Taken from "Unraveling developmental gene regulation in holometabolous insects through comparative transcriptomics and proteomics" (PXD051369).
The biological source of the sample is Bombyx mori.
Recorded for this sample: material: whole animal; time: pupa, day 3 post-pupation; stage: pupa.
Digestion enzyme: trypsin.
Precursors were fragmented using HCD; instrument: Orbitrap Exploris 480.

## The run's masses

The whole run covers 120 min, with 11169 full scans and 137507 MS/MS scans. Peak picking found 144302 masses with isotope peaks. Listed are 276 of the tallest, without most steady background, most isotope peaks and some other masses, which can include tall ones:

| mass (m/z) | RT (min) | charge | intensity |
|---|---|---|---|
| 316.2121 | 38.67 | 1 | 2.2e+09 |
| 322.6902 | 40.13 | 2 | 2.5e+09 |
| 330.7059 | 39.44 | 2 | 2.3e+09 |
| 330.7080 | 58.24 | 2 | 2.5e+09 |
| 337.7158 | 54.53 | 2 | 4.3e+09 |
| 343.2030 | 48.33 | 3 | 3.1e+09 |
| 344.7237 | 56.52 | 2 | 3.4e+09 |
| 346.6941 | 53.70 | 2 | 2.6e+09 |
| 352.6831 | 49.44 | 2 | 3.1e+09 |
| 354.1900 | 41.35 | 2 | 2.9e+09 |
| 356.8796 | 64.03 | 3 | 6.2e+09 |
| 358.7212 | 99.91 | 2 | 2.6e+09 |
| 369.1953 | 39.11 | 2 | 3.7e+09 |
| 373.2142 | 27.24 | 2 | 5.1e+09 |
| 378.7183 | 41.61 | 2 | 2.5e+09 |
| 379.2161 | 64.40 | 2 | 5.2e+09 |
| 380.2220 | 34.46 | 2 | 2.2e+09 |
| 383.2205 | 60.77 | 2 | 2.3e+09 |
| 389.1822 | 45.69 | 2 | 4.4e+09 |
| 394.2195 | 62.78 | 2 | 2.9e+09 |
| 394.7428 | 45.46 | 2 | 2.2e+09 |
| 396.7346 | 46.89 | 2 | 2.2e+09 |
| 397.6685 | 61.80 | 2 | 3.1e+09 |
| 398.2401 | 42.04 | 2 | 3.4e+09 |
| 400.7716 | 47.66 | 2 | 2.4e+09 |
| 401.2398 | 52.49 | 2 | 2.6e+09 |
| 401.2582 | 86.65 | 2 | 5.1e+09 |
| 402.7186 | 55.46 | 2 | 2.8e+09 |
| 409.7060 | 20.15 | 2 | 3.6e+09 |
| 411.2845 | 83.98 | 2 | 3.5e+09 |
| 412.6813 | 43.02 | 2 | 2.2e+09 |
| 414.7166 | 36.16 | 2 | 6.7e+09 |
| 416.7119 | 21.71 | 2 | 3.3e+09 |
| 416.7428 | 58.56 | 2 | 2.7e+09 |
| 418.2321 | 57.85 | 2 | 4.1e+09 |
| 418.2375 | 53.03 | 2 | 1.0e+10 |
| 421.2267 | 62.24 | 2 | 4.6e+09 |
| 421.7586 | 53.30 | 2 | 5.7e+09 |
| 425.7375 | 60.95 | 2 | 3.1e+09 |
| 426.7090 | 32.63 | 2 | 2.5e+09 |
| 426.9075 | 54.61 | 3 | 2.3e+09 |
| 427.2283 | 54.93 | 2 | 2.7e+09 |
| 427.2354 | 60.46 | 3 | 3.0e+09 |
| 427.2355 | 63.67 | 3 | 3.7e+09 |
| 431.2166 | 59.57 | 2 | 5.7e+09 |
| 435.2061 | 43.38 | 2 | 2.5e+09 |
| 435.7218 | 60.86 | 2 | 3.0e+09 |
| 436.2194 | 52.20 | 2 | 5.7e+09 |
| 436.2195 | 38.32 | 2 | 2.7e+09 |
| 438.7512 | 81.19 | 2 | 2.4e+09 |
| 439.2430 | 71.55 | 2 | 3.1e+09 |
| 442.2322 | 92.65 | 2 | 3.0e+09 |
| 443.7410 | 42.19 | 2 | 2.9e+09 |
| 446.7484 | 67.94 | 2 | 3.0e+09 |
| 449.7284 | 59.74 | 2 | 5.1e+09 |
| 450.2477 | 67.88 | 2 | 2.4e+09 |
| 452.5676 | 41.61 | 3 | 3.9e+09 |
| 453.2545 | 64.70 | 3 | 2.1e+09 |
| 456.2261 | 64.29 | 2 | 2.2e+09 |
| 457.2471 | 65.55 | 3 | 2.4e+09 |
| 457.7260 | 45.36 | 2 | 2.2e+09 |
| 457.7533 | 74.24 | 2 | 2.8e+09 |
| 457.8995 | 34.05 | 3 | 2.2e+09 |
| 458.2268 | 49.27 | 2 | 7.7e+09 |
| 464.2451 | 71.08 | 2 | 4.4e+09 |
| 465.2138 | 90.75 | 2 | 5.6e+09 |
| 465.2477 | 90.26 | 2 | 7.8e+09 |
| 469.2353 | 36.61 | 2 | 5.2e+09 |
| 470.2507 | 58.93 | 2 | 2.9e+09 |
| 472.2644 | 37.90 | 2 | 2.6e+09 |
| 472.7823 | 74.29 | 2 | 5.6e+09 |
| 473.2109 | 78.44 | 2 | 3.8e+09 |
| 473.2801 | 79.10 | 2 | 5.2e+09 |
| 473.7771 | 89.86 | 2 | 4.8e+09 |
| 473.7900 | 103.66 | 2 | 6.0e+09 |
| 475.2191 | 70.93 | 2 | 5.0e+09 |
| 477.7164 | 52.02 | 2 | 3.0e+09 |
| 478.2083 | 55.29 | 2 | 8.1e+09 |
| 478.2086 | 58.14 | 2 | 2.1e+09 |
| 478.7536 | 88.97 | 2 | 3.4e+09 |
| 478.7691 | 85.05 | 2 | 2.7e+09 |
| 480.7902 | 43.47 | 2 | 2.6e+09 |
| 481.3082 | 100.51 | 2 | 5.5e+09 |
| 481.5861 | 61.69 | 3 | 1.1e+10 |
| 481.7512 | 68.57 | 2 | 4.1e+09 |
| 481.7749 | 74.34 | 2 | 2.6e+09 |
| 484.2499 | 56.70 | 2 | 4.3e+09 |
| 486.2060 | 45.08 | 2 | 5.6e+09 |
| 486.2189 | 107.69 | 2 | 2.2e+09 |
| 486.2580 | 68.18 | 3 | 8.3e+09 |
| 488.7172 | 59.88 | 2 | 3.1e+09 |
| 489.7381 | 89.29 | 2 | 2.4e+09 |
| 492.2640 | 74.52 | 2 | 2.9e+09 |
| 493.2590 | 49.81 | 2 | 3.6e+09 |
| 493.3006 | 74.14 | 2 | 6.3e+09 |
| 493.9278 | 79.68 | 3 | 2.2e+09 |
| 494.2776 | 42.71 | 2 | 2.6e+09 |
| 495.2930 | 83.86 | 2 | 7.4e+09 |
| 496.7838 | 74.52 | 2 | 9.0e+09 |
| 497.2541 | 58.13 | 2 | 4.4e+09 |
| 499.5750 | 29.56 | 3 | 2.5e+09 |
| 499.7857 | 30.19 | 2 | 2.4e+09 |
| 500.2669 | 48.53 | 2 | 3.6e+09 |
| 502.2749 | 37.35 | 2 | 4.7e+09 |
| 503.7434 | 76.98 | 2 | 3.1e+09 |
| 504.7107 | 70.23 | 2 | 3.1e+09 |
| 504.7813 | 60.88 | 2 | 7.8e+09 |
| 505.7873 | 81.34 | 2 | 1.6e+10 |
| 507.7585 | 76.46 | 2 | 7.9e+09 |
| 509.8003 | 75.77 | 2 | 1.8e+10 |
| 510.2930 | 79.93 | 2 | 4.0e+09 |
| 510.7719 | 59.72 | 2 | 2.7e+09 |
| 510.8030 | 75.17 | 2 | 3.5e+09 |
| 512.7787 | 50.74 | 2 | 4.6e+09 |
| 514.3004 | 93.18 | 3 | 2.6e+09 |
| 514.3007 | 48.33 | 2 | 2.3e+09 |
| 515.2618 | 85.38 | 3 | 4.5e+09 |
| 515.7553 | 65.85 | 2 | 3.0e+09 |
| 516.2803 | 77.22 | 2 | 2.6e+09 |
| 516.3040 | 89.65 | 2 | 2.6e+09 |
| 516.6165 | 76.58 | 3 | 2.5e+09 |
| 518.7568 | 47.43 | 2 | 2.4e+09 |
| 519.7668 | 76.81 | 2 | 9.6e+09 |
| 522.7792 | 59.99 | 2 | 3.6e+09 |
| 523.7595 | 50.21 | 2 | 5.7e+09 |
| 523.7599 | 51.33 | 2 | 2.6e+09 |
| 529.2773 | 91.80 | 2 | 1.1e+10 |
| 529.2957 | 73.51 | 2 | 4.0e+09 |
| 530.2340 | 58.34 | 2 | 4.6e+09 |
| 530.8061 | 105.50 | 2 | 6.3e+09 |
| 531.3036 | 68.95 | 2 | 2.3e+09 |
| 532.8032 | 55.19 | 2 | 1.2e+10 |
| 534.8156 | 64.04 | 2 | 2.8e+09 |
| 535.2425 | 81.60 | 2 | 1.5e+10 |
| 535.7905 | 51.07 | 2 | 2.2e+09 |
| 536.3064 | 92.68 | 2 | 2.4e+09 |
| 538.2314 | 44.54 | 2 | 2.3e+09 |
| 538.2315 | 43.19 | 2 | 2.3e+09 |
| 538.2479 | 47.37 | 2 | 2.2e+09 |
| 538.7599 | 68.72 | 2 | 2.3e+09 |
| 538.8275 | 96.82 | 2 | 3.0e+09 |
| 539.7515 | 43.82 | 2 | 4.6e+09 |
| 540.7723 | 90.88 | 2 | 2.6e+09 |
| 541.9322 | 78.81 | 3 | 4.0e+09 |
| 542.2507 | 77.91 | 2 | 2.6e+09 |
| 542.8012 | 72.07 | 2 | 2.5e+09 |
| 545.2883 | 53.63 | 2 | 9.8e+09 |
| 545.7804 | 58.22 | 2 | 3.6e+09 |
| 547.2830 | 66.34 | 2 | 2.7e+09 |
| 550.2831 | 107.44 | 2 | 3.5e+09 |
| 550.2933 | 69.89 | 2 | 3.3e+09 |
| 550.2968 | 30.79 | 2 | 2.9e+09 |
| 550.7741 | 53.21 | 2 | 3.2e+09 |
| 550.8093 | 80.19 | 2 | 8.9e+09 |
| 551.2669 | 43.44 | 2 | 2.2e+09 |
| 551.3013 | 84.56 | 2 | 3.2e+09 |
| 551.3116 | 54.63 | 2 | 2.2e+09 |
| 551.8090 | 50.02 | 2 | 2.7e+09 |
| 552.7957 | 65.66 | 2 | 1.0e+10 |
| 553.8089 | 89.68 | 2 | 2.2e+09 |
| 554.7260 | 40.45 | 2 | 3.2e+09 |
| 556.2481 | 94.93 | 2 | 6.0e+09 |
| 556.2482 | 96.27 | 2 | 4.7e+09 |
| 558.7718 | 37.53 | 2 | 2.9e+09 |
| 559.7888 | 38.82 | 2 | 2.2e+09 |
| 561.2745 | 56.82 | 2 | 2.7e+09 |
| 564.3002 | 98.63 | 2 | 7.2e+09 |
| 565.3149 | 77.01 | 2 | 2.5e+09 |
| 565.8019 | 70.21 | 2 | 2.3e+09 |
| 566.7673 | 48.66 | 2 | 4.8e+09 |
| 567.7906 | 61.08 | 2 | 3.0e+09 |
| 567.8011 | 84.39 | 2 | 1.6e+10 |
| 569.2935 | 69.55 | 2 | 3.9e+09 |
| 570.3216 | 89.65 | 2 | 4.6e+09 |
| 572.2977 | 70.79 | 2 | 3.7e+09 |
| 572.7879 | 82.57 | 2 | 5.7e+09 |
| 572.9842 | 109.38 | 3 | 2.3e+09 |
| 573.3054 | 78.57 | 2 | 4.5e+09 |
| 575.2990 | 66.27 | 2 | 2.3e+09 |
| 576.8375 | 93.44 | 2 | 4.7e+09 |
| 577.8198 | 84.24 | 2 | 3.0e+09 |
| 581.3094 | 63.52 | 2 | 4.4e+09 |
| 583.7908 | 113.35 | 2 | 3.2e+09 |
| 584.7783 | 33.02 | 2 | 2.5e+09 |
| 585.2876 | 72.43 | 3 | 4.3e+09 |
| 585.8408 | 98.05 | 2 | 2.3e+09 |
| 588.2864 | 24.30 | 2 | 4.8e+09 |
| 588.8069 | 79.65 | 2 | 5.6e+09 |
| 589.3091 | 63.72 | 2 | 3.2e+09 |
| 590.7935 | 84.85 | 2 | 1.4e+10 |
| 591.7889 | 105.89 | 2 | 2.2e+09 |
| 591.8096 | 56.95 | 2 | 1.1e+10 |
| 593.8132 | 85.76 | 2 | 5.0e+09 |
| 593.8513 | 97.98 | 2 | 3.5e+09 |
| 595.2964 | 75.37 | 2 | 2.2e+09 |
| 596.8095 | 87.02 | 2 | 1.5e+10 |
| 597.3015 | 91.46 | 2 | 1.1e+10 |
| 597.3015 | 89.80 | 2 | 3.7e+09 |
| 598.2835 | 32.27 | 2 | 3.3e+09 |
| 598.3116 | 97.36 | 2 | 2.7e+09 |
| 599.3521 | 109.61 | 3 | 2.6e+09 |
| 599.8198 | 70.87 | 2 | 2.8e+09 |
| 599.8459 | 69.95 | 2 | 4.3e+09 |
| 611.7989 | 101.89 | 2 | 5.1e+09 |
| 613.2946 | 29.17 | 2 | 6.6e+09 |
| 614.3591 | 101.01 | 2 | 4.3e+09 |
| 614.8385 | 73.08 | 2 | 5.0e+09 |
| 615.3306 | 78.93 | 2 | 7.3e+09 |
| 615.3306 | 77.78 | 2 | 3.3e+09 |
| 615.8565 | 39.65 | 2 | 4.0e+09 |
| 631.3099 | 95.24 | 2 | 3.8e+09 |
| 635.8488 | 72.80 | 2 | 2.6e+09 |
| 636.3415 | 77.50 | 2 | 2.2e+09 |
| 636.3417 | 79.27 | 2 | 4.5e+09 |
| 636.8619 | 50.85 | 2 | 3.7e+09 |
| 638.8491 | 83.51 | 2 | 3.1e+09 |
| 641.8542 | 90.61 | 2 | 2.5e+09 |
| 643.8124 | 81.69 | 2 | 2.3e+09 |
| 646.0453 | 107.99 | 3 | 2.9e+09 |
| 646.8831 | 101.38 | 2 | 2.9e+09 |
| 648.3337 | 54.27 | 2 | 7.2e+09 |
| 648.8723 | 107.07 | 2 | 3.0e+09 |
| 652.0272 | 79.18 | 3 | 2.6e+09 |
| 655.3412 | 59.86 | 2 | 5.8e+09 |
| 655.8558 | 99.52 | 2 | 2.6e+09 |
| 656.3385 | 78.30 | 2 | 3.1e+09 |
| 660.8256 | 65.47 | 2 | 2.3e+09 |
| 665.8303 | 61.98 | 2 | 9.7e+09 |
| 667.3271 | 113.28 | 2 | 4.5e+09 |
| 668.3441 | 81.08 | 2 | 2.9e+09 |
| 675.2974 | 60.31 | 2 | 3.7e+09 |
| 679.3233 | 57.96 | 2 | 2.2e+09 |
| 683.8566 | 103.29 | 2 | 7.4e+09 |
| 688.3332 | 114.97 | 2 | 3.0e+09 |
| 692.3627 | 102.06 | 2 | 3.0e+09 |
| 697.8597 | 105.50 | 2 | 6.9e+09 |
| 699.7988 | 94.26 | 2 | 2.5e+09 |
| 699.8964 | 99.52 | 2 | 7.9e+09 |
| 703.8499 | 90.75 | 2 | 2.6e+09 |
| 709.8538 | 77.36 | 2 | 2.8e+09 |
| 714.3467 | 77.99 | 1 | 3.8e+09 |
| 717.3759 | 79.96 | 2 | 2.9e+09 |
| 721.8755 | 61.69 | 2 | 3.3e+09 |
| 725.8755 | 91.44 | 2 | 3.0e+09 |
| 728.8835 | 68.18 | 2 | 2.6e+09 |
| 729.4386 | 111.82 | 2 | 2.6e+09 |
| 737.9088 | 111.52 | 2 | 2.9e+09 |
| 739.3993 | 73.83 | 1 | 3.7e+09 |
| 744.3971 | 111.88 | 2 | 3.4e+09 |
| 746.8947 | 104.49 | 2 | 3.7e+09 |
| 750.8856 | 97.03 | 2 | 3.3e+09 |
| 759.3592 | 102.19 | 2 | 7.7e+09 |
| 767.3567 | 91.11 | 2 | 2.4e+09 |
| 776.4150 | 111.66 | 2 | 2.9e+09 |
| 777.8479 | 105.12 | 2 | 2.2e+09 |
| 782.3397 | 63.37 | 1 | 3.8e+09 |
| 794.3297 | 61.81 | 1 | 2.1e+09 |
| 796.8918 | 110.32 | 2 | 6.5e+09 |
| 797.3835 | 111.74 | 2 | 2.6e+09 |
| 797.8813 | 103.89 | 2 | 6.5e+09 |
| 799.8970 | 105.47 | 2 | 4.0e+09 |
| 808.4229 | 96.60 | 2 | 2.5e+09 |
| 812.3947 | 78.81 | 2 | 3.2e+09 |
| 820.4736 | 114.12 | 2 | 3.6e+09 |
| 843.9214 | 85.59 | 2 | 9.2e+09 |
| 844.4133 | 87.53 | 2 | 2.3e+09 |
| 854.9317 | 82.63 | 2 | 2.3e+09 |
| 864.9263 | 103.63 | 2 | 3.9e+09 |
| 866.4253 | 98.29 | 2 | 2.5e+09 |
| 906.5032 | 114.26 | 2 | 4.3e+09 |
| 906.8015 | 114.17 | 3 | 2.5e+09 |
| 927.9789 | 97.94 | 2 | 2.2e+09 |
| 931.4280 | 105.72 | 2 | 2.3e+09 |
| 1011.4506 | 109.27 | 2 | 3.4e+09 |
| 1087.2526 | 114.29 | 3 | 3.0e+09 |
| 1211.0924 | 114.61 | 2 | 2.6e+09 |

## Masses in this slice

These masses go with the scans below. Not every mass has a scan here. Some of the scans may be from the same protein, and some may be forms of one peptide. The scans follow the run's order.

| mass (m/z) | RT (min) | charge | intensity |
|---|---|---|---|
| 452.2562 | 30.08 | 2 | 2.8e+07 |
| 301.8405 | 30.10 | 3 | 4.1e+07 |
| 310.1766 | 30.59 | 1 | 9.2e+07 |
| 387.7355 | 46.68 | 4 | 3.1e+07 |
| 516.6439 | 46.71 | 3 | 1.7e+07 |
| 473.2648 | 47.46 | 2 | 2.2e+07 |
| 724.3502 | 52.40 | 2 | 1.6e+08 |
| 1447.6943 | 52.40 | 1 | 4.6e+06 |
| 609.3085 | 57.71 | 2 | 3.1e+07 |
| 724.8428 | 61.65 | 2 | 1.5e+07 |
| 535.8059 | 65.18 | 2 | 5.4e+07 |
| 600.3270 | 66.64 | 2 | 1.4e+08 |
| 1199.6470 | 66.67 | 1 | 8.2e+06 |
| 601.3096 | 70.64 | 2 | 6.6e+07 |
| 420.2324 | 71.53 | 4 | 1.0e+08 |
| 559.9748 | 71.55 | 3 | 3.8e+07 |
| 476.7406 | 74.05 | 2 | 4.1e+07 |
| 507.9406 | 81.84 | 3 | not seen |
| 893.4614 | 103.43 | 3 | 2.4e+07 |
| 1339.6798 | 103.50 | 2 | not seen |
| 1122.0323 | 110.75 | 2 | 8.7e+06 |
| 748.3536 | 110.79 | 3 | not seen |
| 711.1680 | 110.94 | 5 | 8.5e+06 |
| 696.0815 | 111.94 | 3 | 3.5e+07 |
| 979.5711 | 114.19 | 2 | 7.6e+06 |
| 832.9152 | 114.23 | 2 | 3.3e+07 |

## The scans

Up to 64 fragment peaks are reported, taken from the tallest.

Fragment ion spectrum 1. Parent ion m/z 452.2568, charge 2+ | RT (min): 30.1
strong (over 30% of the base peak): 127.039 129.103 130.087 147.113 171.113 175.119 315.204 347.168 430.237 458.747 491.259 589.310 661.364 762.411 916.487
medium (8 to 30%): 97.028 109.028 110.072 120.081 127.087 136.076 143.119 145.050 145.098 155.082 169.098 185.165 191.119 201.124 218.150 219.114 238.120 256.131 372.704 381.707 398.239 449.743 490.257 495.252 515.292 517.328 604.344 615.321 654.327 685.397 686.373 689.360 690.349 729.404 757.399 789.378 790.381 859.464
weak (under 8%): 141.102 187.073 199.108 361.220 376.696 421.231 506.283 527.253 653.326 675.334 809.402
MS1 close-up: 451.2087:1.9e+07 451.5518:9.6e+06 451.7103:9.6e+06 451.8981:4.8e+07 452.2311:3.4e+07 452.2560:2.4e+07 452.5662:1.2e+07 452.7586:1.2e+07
Sequence: AFVRDPAK
Posterior probability: 99%
From: NAD(P)-binding domain-containing protein (A0A8R2R8H8)
Interpreted peaks: 147.113 -> y1 | 218.150 -> y2 | 315.204 -> y3 | 430.237 -> y4 | 685.397 -> y6 | 219.114 -> b2 | 589.310 -> b5 | 686.373 -> b6 | 757.399 -> b7 | 129.103 -> y1-H2O | 130.087 -> y1-NH3 | 201.124 -> y2-NH3 | 191.119 -> a2 | 729.404 -> a7 | 120.081 -> F immonium

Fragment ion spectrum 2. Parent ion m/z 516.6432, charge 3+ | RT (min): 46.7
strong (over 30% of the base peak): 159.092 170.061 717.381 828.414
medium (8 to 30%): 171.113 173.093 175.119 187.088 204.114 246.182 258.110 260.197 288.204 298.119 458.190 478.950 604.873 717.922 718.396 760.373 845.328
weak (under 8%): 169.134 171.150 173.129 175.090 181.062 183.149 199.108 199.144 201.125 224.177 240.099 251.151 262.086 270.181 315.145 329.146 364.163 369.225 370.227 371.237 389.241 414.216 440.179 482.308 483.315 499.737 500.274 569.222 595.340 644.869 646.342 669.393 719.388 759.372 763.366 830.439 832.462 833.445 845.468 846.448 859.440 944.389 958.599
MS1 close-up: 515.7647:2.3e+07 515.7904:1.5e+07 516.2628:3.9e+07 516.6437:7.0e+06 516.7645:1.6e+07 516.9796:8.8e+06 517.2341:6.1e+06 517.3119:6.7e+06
Sequence: LPEHLKDKVEIVK
Posterior probability: 90%
From: NAD(P)-binding domain-containing protein (A0A8R2R8H8)
Interpreted peaks: 246.182 -> y2 | 958.599 -> y8 | 604.873 -> y10^2 | 669.393 -> y11^2 | 717.922 -> y12^2 | 478.950 -> y12^3 | 833.445 -> b7 | 595.340 -> b10^2 | 183.149 -> a2

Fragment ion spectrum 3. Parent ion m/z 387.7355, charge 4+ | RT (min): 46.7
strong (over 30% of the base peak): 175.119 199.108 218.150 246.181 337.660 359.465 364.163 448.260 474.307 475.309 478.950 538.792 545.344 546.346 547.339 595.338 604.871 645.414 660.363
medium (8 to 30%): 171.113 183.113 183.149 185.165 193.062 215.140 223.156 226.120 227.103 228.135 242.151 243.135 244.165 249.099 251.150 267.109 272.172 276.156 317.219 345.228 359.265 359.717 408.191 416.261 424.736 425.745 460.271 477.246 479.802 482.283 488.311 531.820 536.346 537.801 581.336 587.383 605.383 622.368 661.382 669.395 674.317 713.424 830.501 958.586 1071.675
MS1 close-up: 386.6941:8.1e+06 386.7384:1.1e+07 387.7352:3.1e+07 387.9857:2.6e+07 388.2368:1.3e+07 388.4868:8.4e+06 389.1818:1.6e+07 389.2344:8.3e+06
The same neutral mass as scan 2, at another charge and at about the same time. Shared peaks include scan 2's b10^2, y2, y8, y10^2, y11^2 and y12^3.
Sequence: LPEHLKDKVEIVK
Posterior probability: 99%
From: NAD(P)-binding domain-containing protein (A0A8R2R8H8)
Interpreted peaks: 246.181 -> y2 | 359.265 -> y3 | 488.311 -> y4 | 587.383 -> y5 | 830.501 -> y7 | 958.586 -> y8 | 479.802 -> y8^2 | 1071.675 -> y9 | 536.346 -> y9^2 | 604.871 -> y10^2 | 669.395 -> y11^2 | 478.950 -> y12^3 | 359.465 -> y12^4 | 477.246 -> b4 | 359.717 -> b6^2 | 595.338 -> b10^2 | 183.149 -> a2 | 364.163 -> int PEH

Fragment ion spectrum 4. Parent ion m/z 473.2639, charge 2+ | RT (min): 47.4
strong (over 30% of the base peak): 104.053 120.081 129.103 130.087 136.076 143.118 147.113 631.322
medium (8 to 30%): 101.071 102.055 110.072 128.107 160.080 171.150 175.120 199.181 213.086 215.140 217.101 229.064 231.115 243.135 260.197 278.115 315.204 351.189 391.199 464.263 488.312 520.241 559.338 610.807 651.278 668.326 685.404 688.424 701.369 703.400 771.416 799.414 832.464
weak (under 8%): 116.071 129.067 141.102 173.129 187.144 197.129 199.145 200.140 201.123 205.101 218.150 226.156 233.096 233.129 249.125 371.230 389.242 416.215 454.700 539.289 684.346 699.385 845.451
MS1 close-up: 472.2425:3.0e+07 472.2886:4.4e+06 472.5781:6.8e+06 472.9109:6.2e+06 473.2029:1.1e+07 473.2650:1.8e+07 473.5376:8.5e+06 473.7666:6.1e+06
Against scan 1, the neutral mass is about 42.01 Da heavier. Shared peaks include that scan's y1, y2, y3 and y6. Moved by the same mass: scan 1's b5 to 631.322, b7 to 799.414.
Sequence: [+42.0106]-AFVRDPAK
Posterior probability: 90%
From: NAD(P)-binding domain-containing protein (A0A8R2R8H8)
Interpreted peaks: 147.113 -> y1 | 218.150 -> y2 | 315.204 -> y3 | 685.404 -> y6 | 832.464 -> y7 | 631.322 -> b5 | 799.414 -> b7 | 129.103 -> y1-H2O | 130.087 -> y1-NH3 | 200.140 -> y2-H2O | 201.123 -> y2-NH3 | 391.199 -> b7-H2O^2 | 233.129 -> a2 | 771.416 -> a7 | 464.263 -> p-H2O^2 | 120.081 -> F immonium

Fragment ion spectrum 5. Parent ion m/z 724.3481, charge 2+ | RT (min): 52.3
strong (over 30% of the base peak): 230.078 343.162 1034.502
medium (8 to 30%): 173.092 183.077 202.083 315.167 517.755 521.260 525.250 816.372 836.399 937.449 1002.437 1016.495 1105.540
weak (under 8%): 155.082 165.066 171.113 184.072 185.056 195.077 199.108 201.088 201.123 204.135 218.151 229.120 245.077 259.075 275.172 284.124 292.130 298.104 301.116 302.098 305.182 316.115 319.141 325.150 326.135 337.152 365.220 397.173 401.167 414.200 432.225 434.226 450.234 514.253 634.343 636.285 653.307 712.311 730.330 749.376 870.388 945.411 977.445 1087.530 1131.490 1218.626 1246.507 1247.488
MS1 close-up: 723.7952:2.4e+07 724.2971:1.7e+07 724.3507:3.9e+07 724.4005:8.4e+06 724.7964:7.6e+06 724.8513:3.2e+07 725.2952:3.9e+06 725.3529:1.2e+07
Sequence: NDLAPTSDLSEGTK
Posterior probability: 99%
From: NAD(P)-binding domain-containing protein (A0A8R2R8H8)
Interpreted peaks: 305.182 -> y3 | 434.226 -> y4 | 521.260 -> y5 | 634.343 -> y6 | 749.376 -> y7 | 836.399 -> y8 | 937.449 -> y9 | 1034.502 -> y10 | 517.755 -> y10^2 | 1105.540 -> y11 | 1218.626 -> y12 | 230.078 -> b2 | 343.162 -> b3 | 414.200 -> b4 | 1016.495 -> y10-H2O | 1087.530 -> y11-H2O | 325.150 -> b3-H2O | 326.135 -> b3-NH3 | 397.173 -> b4-NH3 | 202.083 -> a2 | 315.167 -> a3 | 171.113 -> int PT-CO | 199.108 -> int PT | 201.123 -> int LS | 229.120 -> int DL | 401.167 -> int PTSD | 514.253 -> int PTSDL

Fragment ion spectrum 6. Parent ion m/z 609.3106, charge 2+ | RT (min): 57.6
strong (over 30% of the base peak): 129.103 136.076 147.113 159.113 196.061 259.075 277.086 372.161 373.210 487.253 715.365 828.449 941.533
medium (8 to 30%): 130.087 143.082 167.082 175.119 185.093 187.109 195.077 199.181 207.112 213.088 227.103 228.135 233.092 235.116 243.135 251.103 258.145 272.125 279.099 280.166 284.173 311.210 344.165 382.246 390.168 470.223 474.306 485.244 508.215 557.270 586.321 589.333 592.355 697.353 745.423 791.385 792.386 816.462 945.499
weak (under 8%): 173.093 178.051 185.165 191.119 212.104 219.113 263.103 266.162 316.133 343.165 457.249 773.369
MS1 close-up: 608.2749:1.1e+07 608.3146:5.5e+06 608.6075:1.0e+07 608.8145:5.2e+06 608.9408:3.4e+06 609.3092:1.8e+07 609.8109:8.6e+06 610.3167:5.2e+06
Sequence: EM[+15.9949]IIEVNPEK
Posterior probability: 99%
From: NAD(P)-binding domain-containing protein (A0A8R2R8H8)
Interpreted peaks: 147.113 -> y1 | 373.210 -> y3 | 487.253 -> y4 | 586.321 -> y5 | 715.365 -> y6 | 828.449 -> y7 | 941.533 -> y8 | 277.086 -> b2 | 390.168 -> b3 | 129.103 -> y1-H2O | 130.087 -> y1-NH3 | 258.145 -> y2-H2O | 470.223 -> y4-NH3 | 697.353 -> y6-H2O | 213.088 -> b2-CH4SO | 259.075 -> b2-H2O | 372.161 -> b3-H2O | 485.244 -> b4-H2O | 212.104 -> int NP | 227.103 -> int PE | 243.135 -> int IE | 343.165 -> int EVN

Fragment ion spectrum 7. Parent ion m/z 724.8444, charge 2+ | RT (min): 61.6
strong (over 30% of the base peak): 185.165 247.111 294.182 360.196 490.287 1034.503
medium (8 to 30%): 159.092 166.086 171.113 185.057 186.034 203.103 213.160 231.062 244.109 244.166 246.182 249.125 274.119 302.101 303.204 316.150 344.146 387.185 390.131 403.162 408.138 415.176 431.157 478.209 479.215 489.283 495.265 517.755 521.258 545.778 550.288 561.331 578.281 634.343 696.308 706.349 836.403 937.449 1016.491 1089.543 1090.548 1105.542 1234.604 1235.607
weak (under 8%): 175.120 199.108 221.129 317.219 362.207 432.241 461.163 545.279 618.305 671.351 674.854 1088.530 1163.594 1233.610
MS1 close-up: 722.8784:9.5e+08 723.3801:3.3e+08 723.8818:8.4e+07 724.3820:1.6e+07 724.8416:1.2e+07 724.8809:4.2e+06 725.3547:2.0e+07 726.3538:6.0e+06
Compared with scan 5, this peptide measures about 0.99 Da heavier. Shared peaks include that scan's y5, y6, y8, y9, y10, y10^2 and y11. Shifted by that mass: scan 5's b3 to 344.146.
Sequence: N[+0.9840]DLAPTSDLSEGTK
Posterior probability: 98%
From: NAD(P)-binding domain-containing protein (A0A8R2R8H8)
Interpreted peaks: 521.258 -> y5 | 634.343 -> y6 | 836.403 -> y8 | 937.449 -> y9 | 1034.503 -> y10 | 517.755 -> y10^2 | 1105.542 -> y11 | 231.062 -> b2 | 344.146 -> b3 | 1016.491 -> y10-H2O | 316.150 -> a3

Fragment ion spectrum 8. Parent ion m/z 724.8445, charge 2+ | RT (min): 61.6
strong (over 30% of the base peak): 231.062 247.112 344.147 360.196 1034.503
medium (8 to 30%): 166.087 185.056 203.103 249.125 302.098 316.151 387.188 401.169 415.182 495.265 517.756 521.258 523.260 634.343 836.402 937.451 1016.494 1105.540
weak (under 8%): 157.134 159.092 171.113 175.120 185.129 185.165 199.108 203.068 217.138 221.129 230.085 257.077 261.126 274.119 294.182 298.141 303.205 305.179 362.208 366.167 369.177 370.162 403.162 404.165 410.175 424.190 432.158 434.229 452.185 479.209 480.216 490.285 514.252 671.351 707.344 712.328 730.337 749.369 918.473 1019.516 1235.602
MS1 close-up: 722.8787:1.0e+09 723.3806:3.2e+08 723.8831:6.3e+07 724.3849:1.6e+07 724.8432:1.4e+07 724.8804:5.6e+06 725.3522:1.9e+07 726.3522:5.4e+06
The same precursor as scan 7 and at about the same time. Recurring here: that scan's b3, y5, y6, y8, y9, y10, y10^2 and y11.
Sequence: N[+0.9840]DLAPTSDLSEGTK
Posterior probability: 98%
From: NAD(P)-binding domain-containing protein (A0A8R2R8H8)
Interpreted peaks: 305.179 -> y3 | 434.229 -> y4 | 521.258 -> y5 | 634.343 -> y6 | 749.369 -> y7 | 836.402 -> y8 | 937.451 -> y9 | 1034.503 -> y10 | 517.756 -> y10^2 | 1105.540 -> y11 | 231.062 -> b2 | 344.147 -> b3 | 415.182 -> b4 | 1016.494 -> y10-H2O | 203.068 -> a2 | 316.151 -> a3 | 387.188 -> a4 | 157.134 -> int LA-CO | 171.113 -> int PT-CO | 185.129 -> int LA | 199.108 -> int PT | 401.169 -> int PTSD | 514.252 -> int PTSDL

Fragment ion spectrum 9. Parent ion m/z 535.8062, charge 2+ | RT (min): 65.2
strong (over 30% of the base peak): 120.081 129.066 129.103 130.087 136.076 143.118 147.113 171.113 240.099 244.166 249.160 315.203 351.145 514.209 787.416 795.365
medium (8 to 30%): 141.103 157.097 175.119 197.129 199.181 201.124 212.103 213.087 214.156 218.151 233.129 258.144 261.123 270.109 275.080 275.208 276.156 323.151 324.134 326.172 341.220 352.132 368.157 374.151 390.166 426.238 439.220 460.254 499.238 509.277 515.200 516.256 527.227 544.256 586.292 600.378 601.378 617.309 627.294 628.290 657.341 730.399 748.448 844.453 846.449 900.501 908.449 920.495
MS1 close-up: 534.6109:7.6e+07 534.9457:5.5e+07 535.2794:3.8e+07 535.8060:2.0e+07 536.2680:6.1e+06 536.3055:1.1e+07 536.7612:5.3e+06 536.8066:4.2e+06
Sequence: AVIGIC[+57.0215]NVPK
Posterior probability: 99%
From: NAD(P)-binding domain-containing protein (A0A8R2R8H8)
Interpreted peaks: 147.113 -> y1 | 244.166 -> y2 | 617.309 -> y5 | 730.399 -> y6 | 787.416 -> y7 | 900.501 -> y8 | 171.113 -> b2 | 341.220 -> b4 | 129.103 -> y1-H2O | 130.087 -> y1-NH3 | 143.118 -> a2 | 374.151 -> int C[+57.0215]NV

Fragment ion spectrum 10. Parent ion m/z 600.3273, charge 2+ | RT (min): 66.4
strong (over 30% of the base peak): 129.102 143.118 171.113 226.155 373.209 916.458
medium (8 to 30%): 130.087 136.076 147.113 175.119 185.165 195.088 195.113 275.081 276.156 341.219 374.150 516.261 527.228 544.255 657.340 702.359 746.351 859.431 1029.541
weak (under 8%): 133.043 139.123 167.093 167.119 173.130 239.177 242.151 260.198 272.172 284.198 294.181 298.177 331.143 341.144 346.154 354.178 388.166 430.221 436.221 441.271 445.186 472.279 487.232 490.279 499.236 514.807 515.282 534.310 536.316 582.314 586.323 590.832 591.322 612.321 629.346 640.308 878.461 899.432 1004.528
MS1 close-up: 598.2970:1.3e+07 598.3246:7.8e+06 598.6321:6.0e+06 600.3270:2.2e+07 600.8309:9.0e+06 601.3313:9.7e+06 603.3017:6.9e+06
Relative to scan 9, the neutral mass is about 129.04 Da heavier. Recurring here: scan 9's b2 and b4. Shifted by that mass: scan 9's y1 to 276.156 (y2 here), y2 to 373.209 (y3 here), y5 to 746.351 (y6 here), y6 to 859.431 (y7 here), y7 to 916.458 (y8 here).
Sequence: AVIGIC[+57.0215]NVPKE
Posterior probability: 99%
From: NAD(P)-binding domain-containing protein (A0A8R2R8H8)
Interpreted peaks: 276.156 -> y2 | 373.209 -> y3 | 472.279 -> y4 | 586.323 -> y5 | 746.351 -> y6 | 859.431 -> y7 | 430.221 -> y7^2 | 916.458 -> y8 | 1029.541 -> y9 | 171.113 -> b2 | 284.198 -> b3 | 341.219 -> b4 | 899.432 -> y8-NH3 | 143.118 -> a2 | 591.322 -> p-H2O^2 | 226.155 -> int PK | 275.081 -> int C[+57.0215]N | 331.143 -> int GIC[+57.0215] | 374.150 -> int C[+57.0215]NV | 388.166 -> int IC[+57.0215]N | 445.186 -> int GIC[+57.0215]N | 487.232 -> int IC[+57.0215]NV | 133.043 -> C(cam) immonium

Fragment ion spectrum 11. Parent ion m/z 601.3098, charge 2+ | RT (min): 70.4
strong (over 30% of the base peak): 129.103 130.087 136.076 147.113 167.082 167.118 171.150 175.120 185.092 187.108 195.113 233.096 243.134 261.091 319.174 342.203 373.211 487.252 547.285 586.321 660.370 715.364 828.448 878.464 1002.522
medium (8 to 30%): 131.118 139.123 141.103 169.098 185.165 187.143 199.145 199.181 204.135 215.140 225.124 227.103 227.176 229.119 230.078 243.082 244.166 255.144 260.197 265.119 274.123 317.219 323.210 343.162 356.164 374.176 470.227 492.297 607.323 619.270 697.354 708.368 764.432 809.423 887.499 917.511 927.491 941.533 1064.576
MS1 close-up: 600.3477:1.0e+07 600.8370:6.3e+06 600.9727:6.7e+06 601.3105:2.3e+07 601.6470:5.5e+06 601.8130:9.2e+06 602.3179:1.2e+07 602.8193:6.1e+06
Relative to scan 6, this peptide measures about 16.00 Da lighter. Shared peaks include that scan's y1, y3, y5, y7 and y8. Moved by the same mass: scan 6's b2 to 261.091, b3 to 374.176.
Sequence: EMIIEVNPEK
Posterior probability: 99%
From: NAD(P)-binding domain-containing protein (A0A8R2R8H8)
Interpreted peaks: 147.113 -> y1 | 373.211 -> y3 | 586.321 -> y5 | 828.448 -> y7 | 941.533 -> y8 | 261.091 -> b2 | 374.176 -> b3 | 129.103 -> y1-H2O | 130.087 -> y1-NH3 | 470.227 -> y4-NH3 | 243.082 -> b2-H2O | 356.164 -> b3-H2O | 697.354 -> b6-H2O | 233.096 -> a2 | 342.203 -> int IEV | 343.162 -> int EVN

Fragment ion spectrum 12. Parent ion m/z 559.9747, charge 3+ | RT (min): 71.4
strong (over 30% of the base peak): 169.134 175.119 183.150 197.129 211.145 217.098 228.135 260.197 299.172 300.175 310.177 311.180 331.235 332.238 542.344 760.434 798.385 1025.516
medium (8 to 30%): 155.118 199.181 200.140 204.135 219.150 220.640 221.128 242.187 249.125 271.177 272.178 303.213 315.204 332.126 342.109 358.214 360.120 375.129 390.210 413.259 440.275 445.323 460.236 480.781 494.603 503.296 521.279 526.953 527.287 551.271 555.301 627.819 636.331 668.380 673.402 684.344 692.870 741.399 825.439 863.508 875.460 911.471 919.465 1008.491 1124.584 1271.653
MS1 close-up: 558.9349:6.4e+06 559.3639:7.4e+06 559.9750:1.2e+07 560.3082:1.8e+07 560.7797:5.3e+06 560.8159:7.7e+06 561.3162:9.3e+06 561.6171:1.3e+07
Sequence: VPPIFVNLNEDHKR
Posterior probability: 99%
From: NAD(P)-binding domain-containing protein (A0A8R2R8H8)
Interpreted peaks: 175.119 -> y1 | 303.213 -> y2 | 440.275 -> y3 | 220.640 -> y3^2 | 555.301 -> y4 | 684.344 -> y5 | 798.385 -> y6 | 911.471 -> y7 | 1025.516 -> y8 | 1124.584 -> y9 | 1271.653 -> y10 | 636.331 -> y10^2 | 692.870 -> y11^2 | 741.399 -> y12^2 | 494.603 -> y12^3 | 526.953 -> y13^3 | 197.129 -> b2 | 1008.491 -> y8-NH3 | 627.819 -> y10-NH3^2 | 863.508 -> b8-NH3 | 169.134 -> a2 | 358.214 -> int PIF | 668.380 -> int PPIFVN | 527.287 -> y13^3 M+1

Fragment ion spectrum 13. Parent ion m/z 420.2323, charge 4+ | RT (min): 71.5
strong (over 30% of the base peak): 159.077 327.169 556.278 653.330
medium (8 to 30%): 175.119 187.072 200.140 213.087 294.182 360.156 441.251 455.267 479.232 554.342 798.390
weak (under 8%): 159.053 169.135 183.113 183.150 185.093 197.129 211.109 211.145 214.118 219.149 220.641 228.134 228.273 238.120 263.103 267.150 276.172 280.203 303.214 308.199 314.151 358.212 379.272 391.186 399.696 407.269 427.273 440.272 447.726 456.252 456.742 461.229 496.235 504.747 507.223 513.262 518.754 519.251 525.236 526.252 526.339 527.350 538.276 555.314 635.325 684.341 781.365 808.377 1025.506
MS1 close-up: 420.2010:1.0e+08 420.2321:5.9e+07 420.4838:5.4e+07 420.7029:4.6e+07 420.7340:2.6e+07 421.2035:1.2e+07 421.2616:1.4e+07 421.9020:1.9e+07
The same neutral mass as scan 12, in a different charge state and at about the same time. The peaks in common include that scan's b2, y1, y2, y3, y3^2, y5, y6 and y8.
Sequence: VPPIFVNLNEDHKR
Posterior probability: 99%
From: NAD(P)-binding domain-containing protein (A0A8R2R8H8)
Interpreted peaks: 175.119 -> y1 | 303.214 -> y2 | 440.272 -> y3 | 220.641 -> y3^2 | 684.341 -> y5 | 798.390 -> y6 | 399.696 -> y6^2 | 1025.506 -> y8 | 513.262 -> y8^2 | 197.129 -> b2 | 294.182 -> b3 | 407.269 -> b4 | 554.342 -> b5 | 538.276 -> y4-NH3 | 781.365 -> y6-NH3 | 391.186 -> y6-NH3^2 | 447.726 -> y7-NH3^2 | 504.747 -> y8-NH3^2 | 276.172 -> b3-H2O | 169.135 -> a2 | 379.272 -> a4 | 526.339 -> a5

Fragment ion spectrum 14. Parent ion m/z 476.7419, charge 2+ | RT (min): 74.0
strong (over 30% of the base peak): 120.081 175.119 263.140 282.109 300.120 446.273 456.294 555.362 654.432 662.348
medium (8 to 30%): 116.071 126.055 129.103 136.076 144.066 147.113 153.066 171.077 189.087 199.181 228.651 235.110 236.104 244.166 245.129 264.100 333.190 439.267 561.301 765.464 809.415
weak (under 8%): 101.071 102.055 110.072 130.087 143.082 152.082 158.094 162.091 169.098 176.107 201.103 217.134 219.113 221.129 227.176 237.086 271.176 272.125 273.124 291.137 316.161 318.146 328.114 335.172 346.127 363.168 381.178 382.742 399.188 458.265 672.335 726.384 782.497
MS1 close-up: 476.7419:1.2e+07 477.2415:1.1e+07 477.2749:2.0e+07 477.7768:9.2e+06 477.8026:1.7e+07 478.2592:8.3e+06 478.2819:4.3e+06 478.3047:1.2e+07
Sequence: VYEDWLK
Posterior probability: 70%
From: Ig-like domain-containing protein (A0A8R2RAB9), if the peptide is right
Interpreted peaks: 147.113 -> y1 | 446.273 -> y3 | 561.301 -> y4 | 263.140 -> b2 | 129.103 -> y1-H2O | 130.087 -> y1-NH3 | 672.335 -> y5-H2O | 245.129 -> b2-H2O | 102.055 -> E immonium | 136.076 -> Y immonium

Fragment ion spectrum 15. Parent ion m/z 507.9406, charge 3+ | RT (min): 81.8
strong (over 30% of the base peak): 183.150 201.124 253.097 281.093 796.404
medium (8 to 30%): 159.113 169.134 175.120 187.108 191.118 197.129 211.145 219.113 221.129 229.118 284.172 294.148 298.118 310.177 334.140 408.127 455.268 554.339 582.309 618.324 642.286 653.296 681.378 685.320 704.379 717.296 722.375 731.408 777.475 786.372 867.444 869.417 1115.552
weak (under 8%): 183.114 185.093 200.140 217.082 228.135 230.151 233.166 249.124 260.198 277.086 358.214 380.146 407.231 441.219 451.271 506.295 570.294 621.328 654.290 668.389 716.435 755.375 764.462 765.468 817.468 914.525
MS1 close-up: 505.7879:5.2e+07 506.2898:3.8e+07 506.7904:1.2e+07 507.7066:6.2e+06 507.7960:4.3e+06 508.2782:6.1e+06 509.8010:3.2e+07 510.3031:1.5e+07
Relative to scan 13, the neutral mass is about 156.10 Da lighter. Shared peaks include that scan's b2 and b5. Moved by the same mass: scan 13's y3 to 284.172 (y2 here), y6 to 642.286 (y5 here), y8 to 869.417 (y7 here).
Sequence: VPPIFVNLNEDHK
Posterior probability: 90%
From: NAD(P)-binding domain-containing protein (A0A8R2R8H8)
Interpreted peaks: 284.172 -> y2 | 642.286 -> y5 | 755.375 -> y6 | 869.417 -> y7 | 1115.552 -> y9 | 197.129 -> b2 | 554.339 -> b5 | 169.134 -> a2

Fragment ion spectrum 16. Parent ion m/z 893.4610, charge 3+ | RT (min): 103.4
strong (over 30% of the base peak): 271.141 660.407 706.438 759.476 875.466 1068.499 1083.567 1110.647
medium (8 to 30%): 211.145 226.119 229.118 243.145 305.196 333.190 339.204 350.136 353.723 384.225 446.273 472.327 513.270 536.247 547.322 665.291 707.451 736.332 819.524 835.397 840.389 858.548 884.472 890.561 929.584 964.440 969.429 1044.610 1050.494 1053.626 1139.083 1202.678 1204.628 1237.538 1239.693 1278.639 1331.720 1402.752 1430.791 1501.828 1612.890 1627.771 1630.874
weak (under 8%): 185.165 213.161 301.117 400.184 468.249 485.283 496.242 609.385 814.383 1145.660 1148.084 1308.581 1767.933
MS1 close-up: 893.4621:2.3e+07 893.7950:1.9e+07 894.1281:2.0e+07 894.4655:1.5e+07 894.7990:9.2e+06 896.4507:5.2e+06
Sequence: GNVLEPDSVHEAVEGTDAVVITLGTR
Posterior probability: 99%
From: NAD(P)-binding domain-containing protein (A0A8R2R8H8)
Interpreted peaks: 333.190 -> y3 | 446.273 -> y4 | 547.322 -> y5 | 660.407 -> y6 | 759.476 -> y7 | 858.548 -> y8 | 929.584 -> y9 | 1044.610 -> y10 | 1145.660 -> y11 | 1202.678 -> y12 | 1331.720 -> y13 | 1430.791 -> y14 | 1501.828 -> y15 | 1630.874 -> y16 | 1767.933 -> y17 | 884.472 -> y17^2 | 1083.567 -> y21^2 | 1148.084 -> y22^2 | 1204.628 -> y23^2 | 271.141 -> b3 | 384.225 -> b4 | 513.270 -> b5 | 875.466 -> y17-H2O^2 | 1139.083 -> y22-H2O^2 | 496.242 -> b5-NH3 | 243.145 -> a3 | 185.165 -> int VL-CO | 213.161 -> int VL | 229.118 -> int VE | 536.247 -> int PDSVH | 665.291 -> int PDSVHE

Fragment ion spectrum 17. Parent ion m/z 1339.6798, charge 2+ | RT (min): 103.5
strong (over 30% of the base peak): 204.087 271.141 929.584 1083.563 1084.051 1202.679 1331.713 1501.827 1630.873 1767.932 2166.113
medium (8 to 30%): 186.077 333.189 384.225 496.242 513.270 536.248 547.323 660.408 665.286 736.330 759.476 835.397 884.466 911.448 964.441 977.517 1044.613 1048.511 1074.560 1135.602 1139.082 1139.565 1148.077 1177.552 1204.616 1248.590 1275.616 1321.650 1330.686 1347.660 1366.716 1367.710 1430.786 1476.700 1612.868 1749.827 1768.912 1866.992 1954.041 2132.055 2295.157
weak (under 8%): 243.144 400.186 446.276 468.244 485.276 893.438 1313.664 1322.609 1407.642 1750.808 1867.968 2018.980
Same neutral mass as scan 16, at another charge and at about the same time. Recurring here: scan 16's y14, y15, y16, y17, y17^2, y21^2, y22^2 and y23^2.
Sequence: GNVLEPDSVHEAVEGTDAVVITLGTR
Posterior probability: 90%
From: NAD(P)-binding domain-containing protein (A0A8R2R8H8)
Interpreted peaks: 333.189 -> y3 | 446.276 -> y4 | 547.323 -> y5 | 660.408 -> y6 | 759.476 -> y7 | 929.584 -> y9 | 1044.613 -> y10 | 1202.679 -> y12 | 1331.713 -> y13 | 1430.786 -> y14 | 1501.827 -> y15 | 1630.873 -> y16 | 1767.932 -> y17 | 884.466 -> y17^2 | 1866.992 -> y18 | 1954.041 -> y19 | 977.517 -> y19^2 | 2166.113 -> y21 | 1083.563 -> y21^2 | 2295.157 -> y22 | 1148.077 -> y22^2 | 1204.616 -> y23^2 | 271.141 -> b3 | 384.225 -> b4 | 513.270 -> b5 | 911.448 -> b9 | 1048.511 -> b10 | 1177.552 -> b11 | 1248.590 -> b12 | 1347.660 -> b13 | 1476.700 -> b14 | 2018.980 -> b20 | 2132.055 -> b21 | 1612.868 -> y16-H2O | 1074.560 -> y21-H2O^2 | 1139.082 -> y22-H2O^2 | 1139.565 -> y22-NH3^2 | 496.242 -> b5-NH3 | 893.438 -> b9-H2O | 243.144 -> a3 | 485.276 -> a5 | 1330.686 -> p-H2O^2 | 536.248 -> int PDSVH

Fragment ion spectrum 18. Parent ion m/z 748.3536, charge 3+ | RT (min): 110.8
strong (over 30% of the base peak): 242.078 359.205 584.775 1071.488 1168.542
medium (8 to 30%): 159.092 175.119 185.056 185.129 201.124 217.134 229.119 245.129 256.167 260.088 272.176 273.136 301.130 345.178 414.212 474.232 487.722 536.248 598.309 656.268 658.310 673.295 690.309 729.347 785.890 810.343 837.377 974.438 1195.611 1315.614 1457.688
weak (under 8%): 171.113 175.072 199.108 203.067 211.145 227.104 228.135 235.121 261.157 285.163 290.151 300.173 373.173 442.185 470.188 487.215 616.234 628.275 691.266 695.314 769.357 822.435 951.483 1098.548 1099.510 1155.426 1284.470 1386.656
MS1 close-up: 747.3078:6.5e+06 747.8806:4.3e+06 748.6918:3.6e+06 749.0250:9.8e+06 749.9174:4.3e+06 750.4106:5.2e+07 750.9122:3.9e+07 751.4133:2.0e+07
Sequence: DSGLNWIAAFPPHFTDDPSR
Posterior probability: 99%
From: NAD(P)-binding domain-containing protein (A0A8R2R8H8)
Interpreted peaks: 175.119 -> y1 | 359.205 -> y3 | 474.232 -> y4 | 690.309 -> y6 | 837.377 -> y7 | 974.438 -> y8 | 487.722 -> y8^2 | 1071.488 -> y9 | 536.248 -> y9^2 | 1168.542 -> y10 | 584.775 -> y10^2 | 1315.614 -> y11 | 658.310 -> y11^2 | 1386.656 -> y12 | 1457.688 -> y13 | 729.347 -> y13^2 | 785.890 -> y14^2 | 203.067 -> b2 | 260.088 -> b3 | 373.173 -> b4 | 487.215 -> b5 | 673.295 -> b6 | 185.056 -> b2-H2O | 242.078 -> b3-H2O | 470.188 -> b5-NH3 | 656.268 -> b6-NH3 | 769.357 -> b7-NH3 | 175.072 -> a2 | 345.178 -> a4 | 171.113 -> int GL | 185.129 -> int IA | 217.134 -> int FP-CO | 228.135 -> int LN | 235.121 -> int PH | 245.129 -> int FP | 256.167 -> int IAA | 272.176 -> int WI-CO | 273.136 -> int NW-CO | 290.151 -> int AAF | 300.173 -> int WI | 301.130 -> int NW | 414.212 -> int LNW | 695.314 -> int PPHFTD | 159.092 -> W immonium

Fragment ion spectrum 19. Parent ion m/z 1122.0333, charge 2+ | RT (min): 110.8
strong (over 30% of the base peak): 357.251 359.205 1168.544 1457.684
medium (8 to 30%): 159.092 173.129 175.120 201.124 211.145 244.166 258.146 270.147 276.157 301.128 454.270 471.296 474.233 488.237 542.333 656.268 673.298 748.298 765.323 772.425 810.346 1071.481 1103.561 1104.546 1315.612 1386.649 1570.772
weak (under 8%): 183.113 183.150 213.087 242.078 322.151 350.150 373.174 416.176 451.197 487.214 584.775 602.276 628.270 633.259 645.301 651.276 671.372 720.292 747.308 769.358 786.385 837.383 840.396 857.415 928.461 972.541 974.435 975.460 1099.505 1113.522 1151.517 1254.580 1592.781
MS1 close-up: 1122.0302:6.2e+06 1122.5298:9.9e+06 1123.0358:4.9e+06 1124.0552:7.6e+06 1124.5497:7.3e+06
Same neutral mass as scan 18, at another charge and at about the same time. The peaks in common include scan 18's y7, y8, y9, y10, y10^2, y11, y12 and y13.
Sequence: DSGLNWIAAFPPHFTDDPSR
Posterior probability: 99%
From: NAD(P)-binding domain-containing protein (A0A8R2R8H8)
Interpreted peaks: 175.120 -> y1 | 359.205 -> y3 | 474.233 -> y4 | 837.383 -> y7 | 974.435 -> y8 | 1071.481 -> y9 | 1168.544 -> y10 | 584.775 -> y10^2 | 1315.612 -> y11 | 1386.649 -> y12 | 1457.684 -> y13 | 1570.772 -> y14 | 373.174 -> b4 | 487.214 -> b5 | 673.298 -> b6 | 786.385 -> b7 | 857.415 -> b8 | 928.461 -> b9 | 1151.517 -> y10-NH3 | 242.078 -> b3-H2O | 656.268 -> b6-NH3 | 769.358 -> b7-NH3 | 840.396 -> b8-NH3 | 645.301 -> a6 | 1113.522 -> p-NH3^2 | 213.087 -> int DP | 258.146 -> int SGL | 159.092 -> W immonium

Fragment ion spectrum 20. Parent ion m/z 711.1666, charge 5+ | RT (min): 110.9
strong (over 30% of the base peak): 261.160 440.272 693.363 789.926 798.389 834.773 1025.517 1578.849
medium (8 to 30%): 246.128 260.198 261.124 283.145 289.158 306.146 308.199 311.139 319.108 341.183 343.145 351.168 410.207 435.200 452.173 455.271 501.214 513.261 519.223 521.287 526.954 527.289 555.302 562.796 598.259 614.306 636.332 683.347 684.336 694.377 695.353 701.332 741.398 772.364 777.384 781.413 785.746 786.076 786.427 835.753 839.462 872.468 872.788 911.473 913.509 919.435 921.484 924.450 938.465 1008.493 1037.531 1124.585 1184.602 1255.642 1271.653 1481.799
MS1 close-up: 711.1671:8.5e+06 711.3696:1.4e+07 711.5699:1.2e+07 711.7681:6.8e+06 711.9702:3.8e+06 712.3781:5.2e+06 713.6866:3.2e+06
Compared with scan 12, this peptide measures about 1873.89 Da heavier. Recurring here: that scan's y6, y7, y8, y9, y10, y10^2, y12^2 and y13^3.
Sequence: TVSAC[+57.0215]LSAFLFYEQEKVPPIFVNLNEDHKR
Posterior probability: 99%
From: NAD(P)-binding domain-containing protein (A0A8R2R8H8)
Interpreted peaks: 440.272 -> y3 | 555.302 -> y4 | 684.336 -> y5 | 798.389 -> y6 | 911.473 -> y7 | 1025.517 -> y8 | 513.261 -> y8^2 | 1124.585 -> y9 | 562.796 -> y9^2 | 1271.653 -> y10 | 636.332 -> y10^2 | 1481.799 -> y12 | 741.398 -> y12^2 | 1578.849 -> y13 | 789.926 -> y13^2 | 526.954 -> y13^3 | 839.462 -> y14^2 | 785.746 -> y19^3 | 834.773 -> y20^3 | 872.468 -> y21^3 | 921.484 -> y22^3 | 519.223 -> b5 | 1008.493 -> y8-NH3 | 781.413 -> y13-NH3^2 | 341.183 -> b4-H2O | 501.214 -> b5-H2O | 614.306 -> b6-H2O | 701.332 -> b7-H2O | 772.364 -> b8-H2O | 919.435 -> b9-H2O | 1255.642 -> b22-NH3^2 | 1184.602 -> p^3 | 261.160 -> int FL | 283.145 -> int FY-CO | 306.146 -> int SAF | 308.199 -> int PPI | 311.139 -> int FY | 319.108 -> int SAC[+57.0215] | 527.289 -> y13^3 M+1 | 786.076 -> y19^3 M+1

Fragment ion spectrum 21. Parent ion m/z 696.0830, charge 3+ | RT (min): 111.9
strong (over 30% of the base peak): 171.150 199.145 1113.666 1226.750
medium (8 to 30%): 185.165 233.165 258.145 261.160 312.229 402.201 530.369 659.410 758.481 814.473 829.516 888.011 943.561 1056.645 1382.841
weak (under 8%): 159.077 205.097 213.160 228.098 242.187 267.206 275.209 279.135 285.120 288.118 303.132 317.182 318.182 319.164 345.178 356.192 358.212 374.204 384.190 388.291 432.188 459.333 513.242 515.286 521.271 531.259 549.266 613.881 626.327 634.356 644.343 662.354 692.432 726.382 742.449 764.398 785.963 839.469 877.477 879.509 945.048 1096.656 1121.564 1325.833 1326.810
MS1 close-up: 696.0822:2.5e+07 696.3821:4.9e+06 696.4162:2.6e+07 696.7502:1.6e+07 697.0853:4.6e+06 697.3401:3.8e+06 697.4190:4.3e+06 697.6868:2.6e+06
Sequence: VVIFGSTGVIGLNAVEAALKK
Posterior probability: 99%
From: NAD(P)-binding domain-containing protein (A0A8R2R8H8)
Interpreted peaks: 275.209 -> y2 | 388.291 -> y3 | 459.333 -> y4 | 530.369 -> y5 | 659.410 -> y6 | 758.481 -> y7 | 829.516 -> y8 | 943.561 -> y9 | 1056.645 -> y10 | 1113.666 -> y11 | 1226.750 -> y12 | 613.881 -> y12^2 | 1382.841 -> y14 | 742.449 -> y15^2 | 785.963 -> y16^2 | 814.473 -> y17^2 | 888.011 -> y18^2 | 199.145 -> b2 | 312.229 -> b3 | 171.150 -> a2 | 159.077 -> int TG | 185.165 -> int VI-CO | 205.097 -> int FG | 213.160 -> int VI | 233.165 -> int IF-CO | 242.187 -> int LK | 258.145 -> int TGV | 261.160 -> int IF | 303.132 -> int GSTG | 318.182 -> int IFG | 345.178 -> int STGV | 356.192 -> int GLNA

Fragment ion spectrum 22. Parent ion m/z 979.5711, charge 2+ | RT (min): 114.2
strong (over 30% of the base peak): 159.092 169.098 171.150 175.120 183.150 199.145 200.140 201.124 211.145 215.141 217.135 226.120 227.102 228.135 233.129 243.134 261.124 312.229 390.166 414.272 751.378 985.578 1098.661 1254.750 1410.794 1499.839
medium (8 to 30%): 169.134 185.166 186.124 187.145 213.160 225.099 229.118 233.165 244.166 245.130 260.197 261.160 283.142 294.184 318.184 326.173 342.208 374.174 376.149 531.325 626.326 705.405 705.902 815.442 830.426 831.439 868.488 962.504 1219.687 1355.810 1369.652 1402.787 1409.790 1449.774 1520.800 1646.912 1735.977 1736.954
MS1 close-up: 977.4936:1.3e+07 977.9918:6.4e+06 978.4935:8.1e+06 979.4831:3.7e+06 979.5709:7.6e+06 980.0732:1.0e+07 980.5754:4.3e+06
Relative to scan 21, the neutral mass is about 128.10 Da lighter. Recurring here: that scan's b2 and b3. Moved by the same mass: that scan's y3 to 260.197 (y2 here), y11 to 985.578 (y10 here), y12 to 1098.661 (y11 here), y14 to 1254.750 (y13 here).
Sequence: VVIFGSTGVIGLNAVEAALK
Posterior probability: 90%
From: NAD(P)-binding domain-containing protein (A0A8R2R8H8)
Interpreted peaks: 260.197 -> y2 | 985.578 -> y10 | 1098.661 -> y11 | 1254.750 -> y13 | 1355.810 -> y14 | 1499.839 -> y16 | 1646.912 -> y17 | 199.145 -> b2 | 312.229 -> b3 | 815.442 -> y17-NH3^2 | 1409.790 -> b15-H2O | 1410.794 -> b15-NH3 | 171.150 -> a2 | 318.184 -> int IFG

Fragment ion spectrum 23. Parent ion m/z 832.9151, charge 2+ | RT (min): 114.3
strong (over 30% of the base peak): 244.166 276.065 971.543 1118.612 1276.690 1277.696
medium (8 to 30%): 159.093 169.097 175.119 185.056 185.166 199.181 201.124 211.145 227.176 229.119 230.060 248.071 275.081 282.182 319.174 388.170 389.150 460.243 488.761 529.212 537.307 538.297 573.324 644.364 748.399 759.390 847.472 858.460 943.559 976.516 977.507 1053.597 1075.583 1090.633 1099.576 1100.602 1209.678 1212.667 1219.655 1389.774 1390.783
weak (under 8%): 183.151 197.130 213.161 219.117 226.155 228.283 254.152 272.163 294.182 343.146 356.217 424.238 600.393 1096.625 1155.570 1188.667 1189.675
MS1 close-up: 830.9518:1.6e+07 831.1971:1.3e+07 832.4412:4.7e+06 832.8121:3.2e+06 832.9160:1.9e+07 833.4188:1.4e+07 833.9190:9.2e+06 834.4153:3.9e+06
Sequence: C[+57.0215]DLGTFLVDALSEPK
Posterior probability: 99%
From: NAD(P)-binding domain-containing protein (A0A8R2R8H8)
Interpreted peaks: 244.166 -> y2 | 460.243 -> y4 | 573.324 -> y5 | 644.364 -> y6 | 759.390 -> y7 | 858.460 -> y8 | 971.543 -> y9 | 1118.612 -> y10 | 1219.655 -> y11 | 1276.690 -> y12 | 1389.774 -> y13 | 276.065 -> b2 | 389.150 -> b3 | 226.155 -> y2-H2O | 1100.602 -> y10-H2O | 529.212 -> b5-H2O | 248.071 -> a2 | 185.166 -> int LV-CO | 201.124 -> int LS | 213.161 -> int LV | 229.119 -> int DL | 254.152 -> int LGT-H2O | 272.163 -> int LGT | 1277.696 -> y12 M+1 | 1390.783 -> y13 M+1

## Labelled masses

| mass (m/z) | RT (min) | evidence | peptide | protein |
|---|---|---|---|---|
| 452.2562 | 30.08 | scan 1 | AFVRDPAK | NAD(P)-binding domain-containing protein (A0A8R2R8H8) |
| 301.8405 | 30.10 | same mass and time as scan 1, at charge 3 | AFVRDPAK | NAD(P)-binding domain-containing protein (A0A8R2R8H8) |
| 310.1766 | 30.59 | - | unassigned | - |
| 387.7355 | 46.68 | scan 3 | LPEHLKDKVEIVK | NAD(P)-binding domain-containing protein (A0A8R2R8H8) |
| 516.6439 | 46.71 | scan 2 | LPEHLKDKVEIVK | NAD(P)-binding domain-containing protein (A0A8R2R8H8) |
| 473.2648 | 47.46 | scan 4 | [+42.0106]-AFVRDPAK | NAD(P)-binding domain-containing protein (A0A8R2R8H8) |
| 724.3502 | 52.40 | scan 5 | NDLAPTSDLSEGTK | NAD(P)-binding domain-containing protein (A0A8R2R8H8) |
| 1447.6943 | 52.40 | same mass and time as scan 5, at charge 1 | NDLAPTSDLSEGTK | NAD(P)-binding domain-containing protein (A0A8R2R8H8) |
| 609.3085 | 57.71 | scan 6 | EM[+15.9949]IIEVNPEK | NAD(P)-binding domain-containing protein (A0A8R2R8H8) |
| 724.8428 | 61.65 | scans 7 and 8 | N[+0.9840]DLAPTSDLSEGTK | NAD(P)-binding domain-containing protein (A0A8R2R8H8) |
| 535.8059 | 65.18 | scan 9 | AVIGIC[+57.0215]NVPK | NAD(P)-binding domain-containing protein (A0A8R2R8H8) |
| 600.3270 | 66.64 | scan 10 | AVIGIC[+57.0215]NVPKE | NAD(P)-binding domain-containing protein (A0A8R2R8H8) |
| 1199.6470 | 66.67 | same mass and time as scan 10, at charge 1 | AVIGIC[+57.0215]NVPKE | NAD(P)-binding domain-containing protein (A0A8R2R8H8) |
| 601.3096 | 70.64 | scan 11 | EMIIEVNPEK | NAD(P)-binding domain-containing protein (A0A8R2R8H8) |
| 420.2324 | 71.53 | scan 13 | VPPIFVNLNEDHKR | NAD(P)-binding domain-containing protein (A0A8R2R8H8) |
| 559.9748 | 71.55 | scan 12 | VPPIFVNLNEDHKR | NAD(P)-binding domain-containing protein (A0A8R2R8H8) |
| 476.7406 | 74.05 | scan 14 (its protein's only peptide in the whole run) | VYEDWLK (uncertain) | Ig-like domain-containing protein (A0A8R2RAB9), if the peptide is right (rests on one peptide) |
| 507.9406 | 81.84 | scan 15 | VPPIFVNLNEDHK | NAD(P)-binding domain-containing protein (A0A8R2R8H8) |
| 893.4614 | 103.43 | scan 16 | GNVLEPDSVHEAVEGTDAVVITLGTR | NAD(P)-binding domain-containing protein (A0A8R2R8H8) |
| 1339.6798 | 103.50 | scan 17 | GNVLEPDSVHEAVEGTDAVVITLGTR | NAD(P)-binding domain-containing protein (A0A8R2R8H8) |
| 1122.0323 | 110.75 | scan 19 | DSGLNWIAAFPPHFTDDPSR | NAD(P)-binding domain-containing protein (A0A8R2R8H8) |
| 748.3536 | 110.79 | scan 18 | DSGLNWIAAFPPHFTDDPSR | NAD(P)-binding domain-containing protein (A0A8R2R8H8) |
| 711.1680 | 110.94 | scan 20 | TVSAC[+57.0215]LSAFLFYEQEKVPPIFVNLNEDHKR | NAD(P)-binding domain-containing protein (A0A8R2R8H8) |
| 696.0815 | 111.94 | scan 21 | VVIFGSTGVIGLNAVEAALKK | NAD(P)-binding domain-containing protein (A0A8R2R8H8) |
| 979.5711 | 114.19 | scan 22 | VVIFGSTGVIGLNAVEAALK | NAD(P)-binding domain-containing protein (A0A8R2R8H8) |
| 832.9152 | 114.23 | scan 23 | C[+57.0215]DLGTFLVDALSEPK | NAD(P)-binding domain-containing protein (A0A8R2R8H8) |

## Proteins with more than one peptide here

- Scans 1, 2, 3, 4, 5, 6, 7, 8, 9, 10, 11, 12, 13, 15, 16, 17, 18, 19, 20, 21, 22 and 23: 14 peptides of NAD(P)-binding domain-containing protein (A0A8R2R8H8). These scans cover residues 4-24, 30-90, 103-132, 139-168, 177-191 and 195-205 of its 205 residues.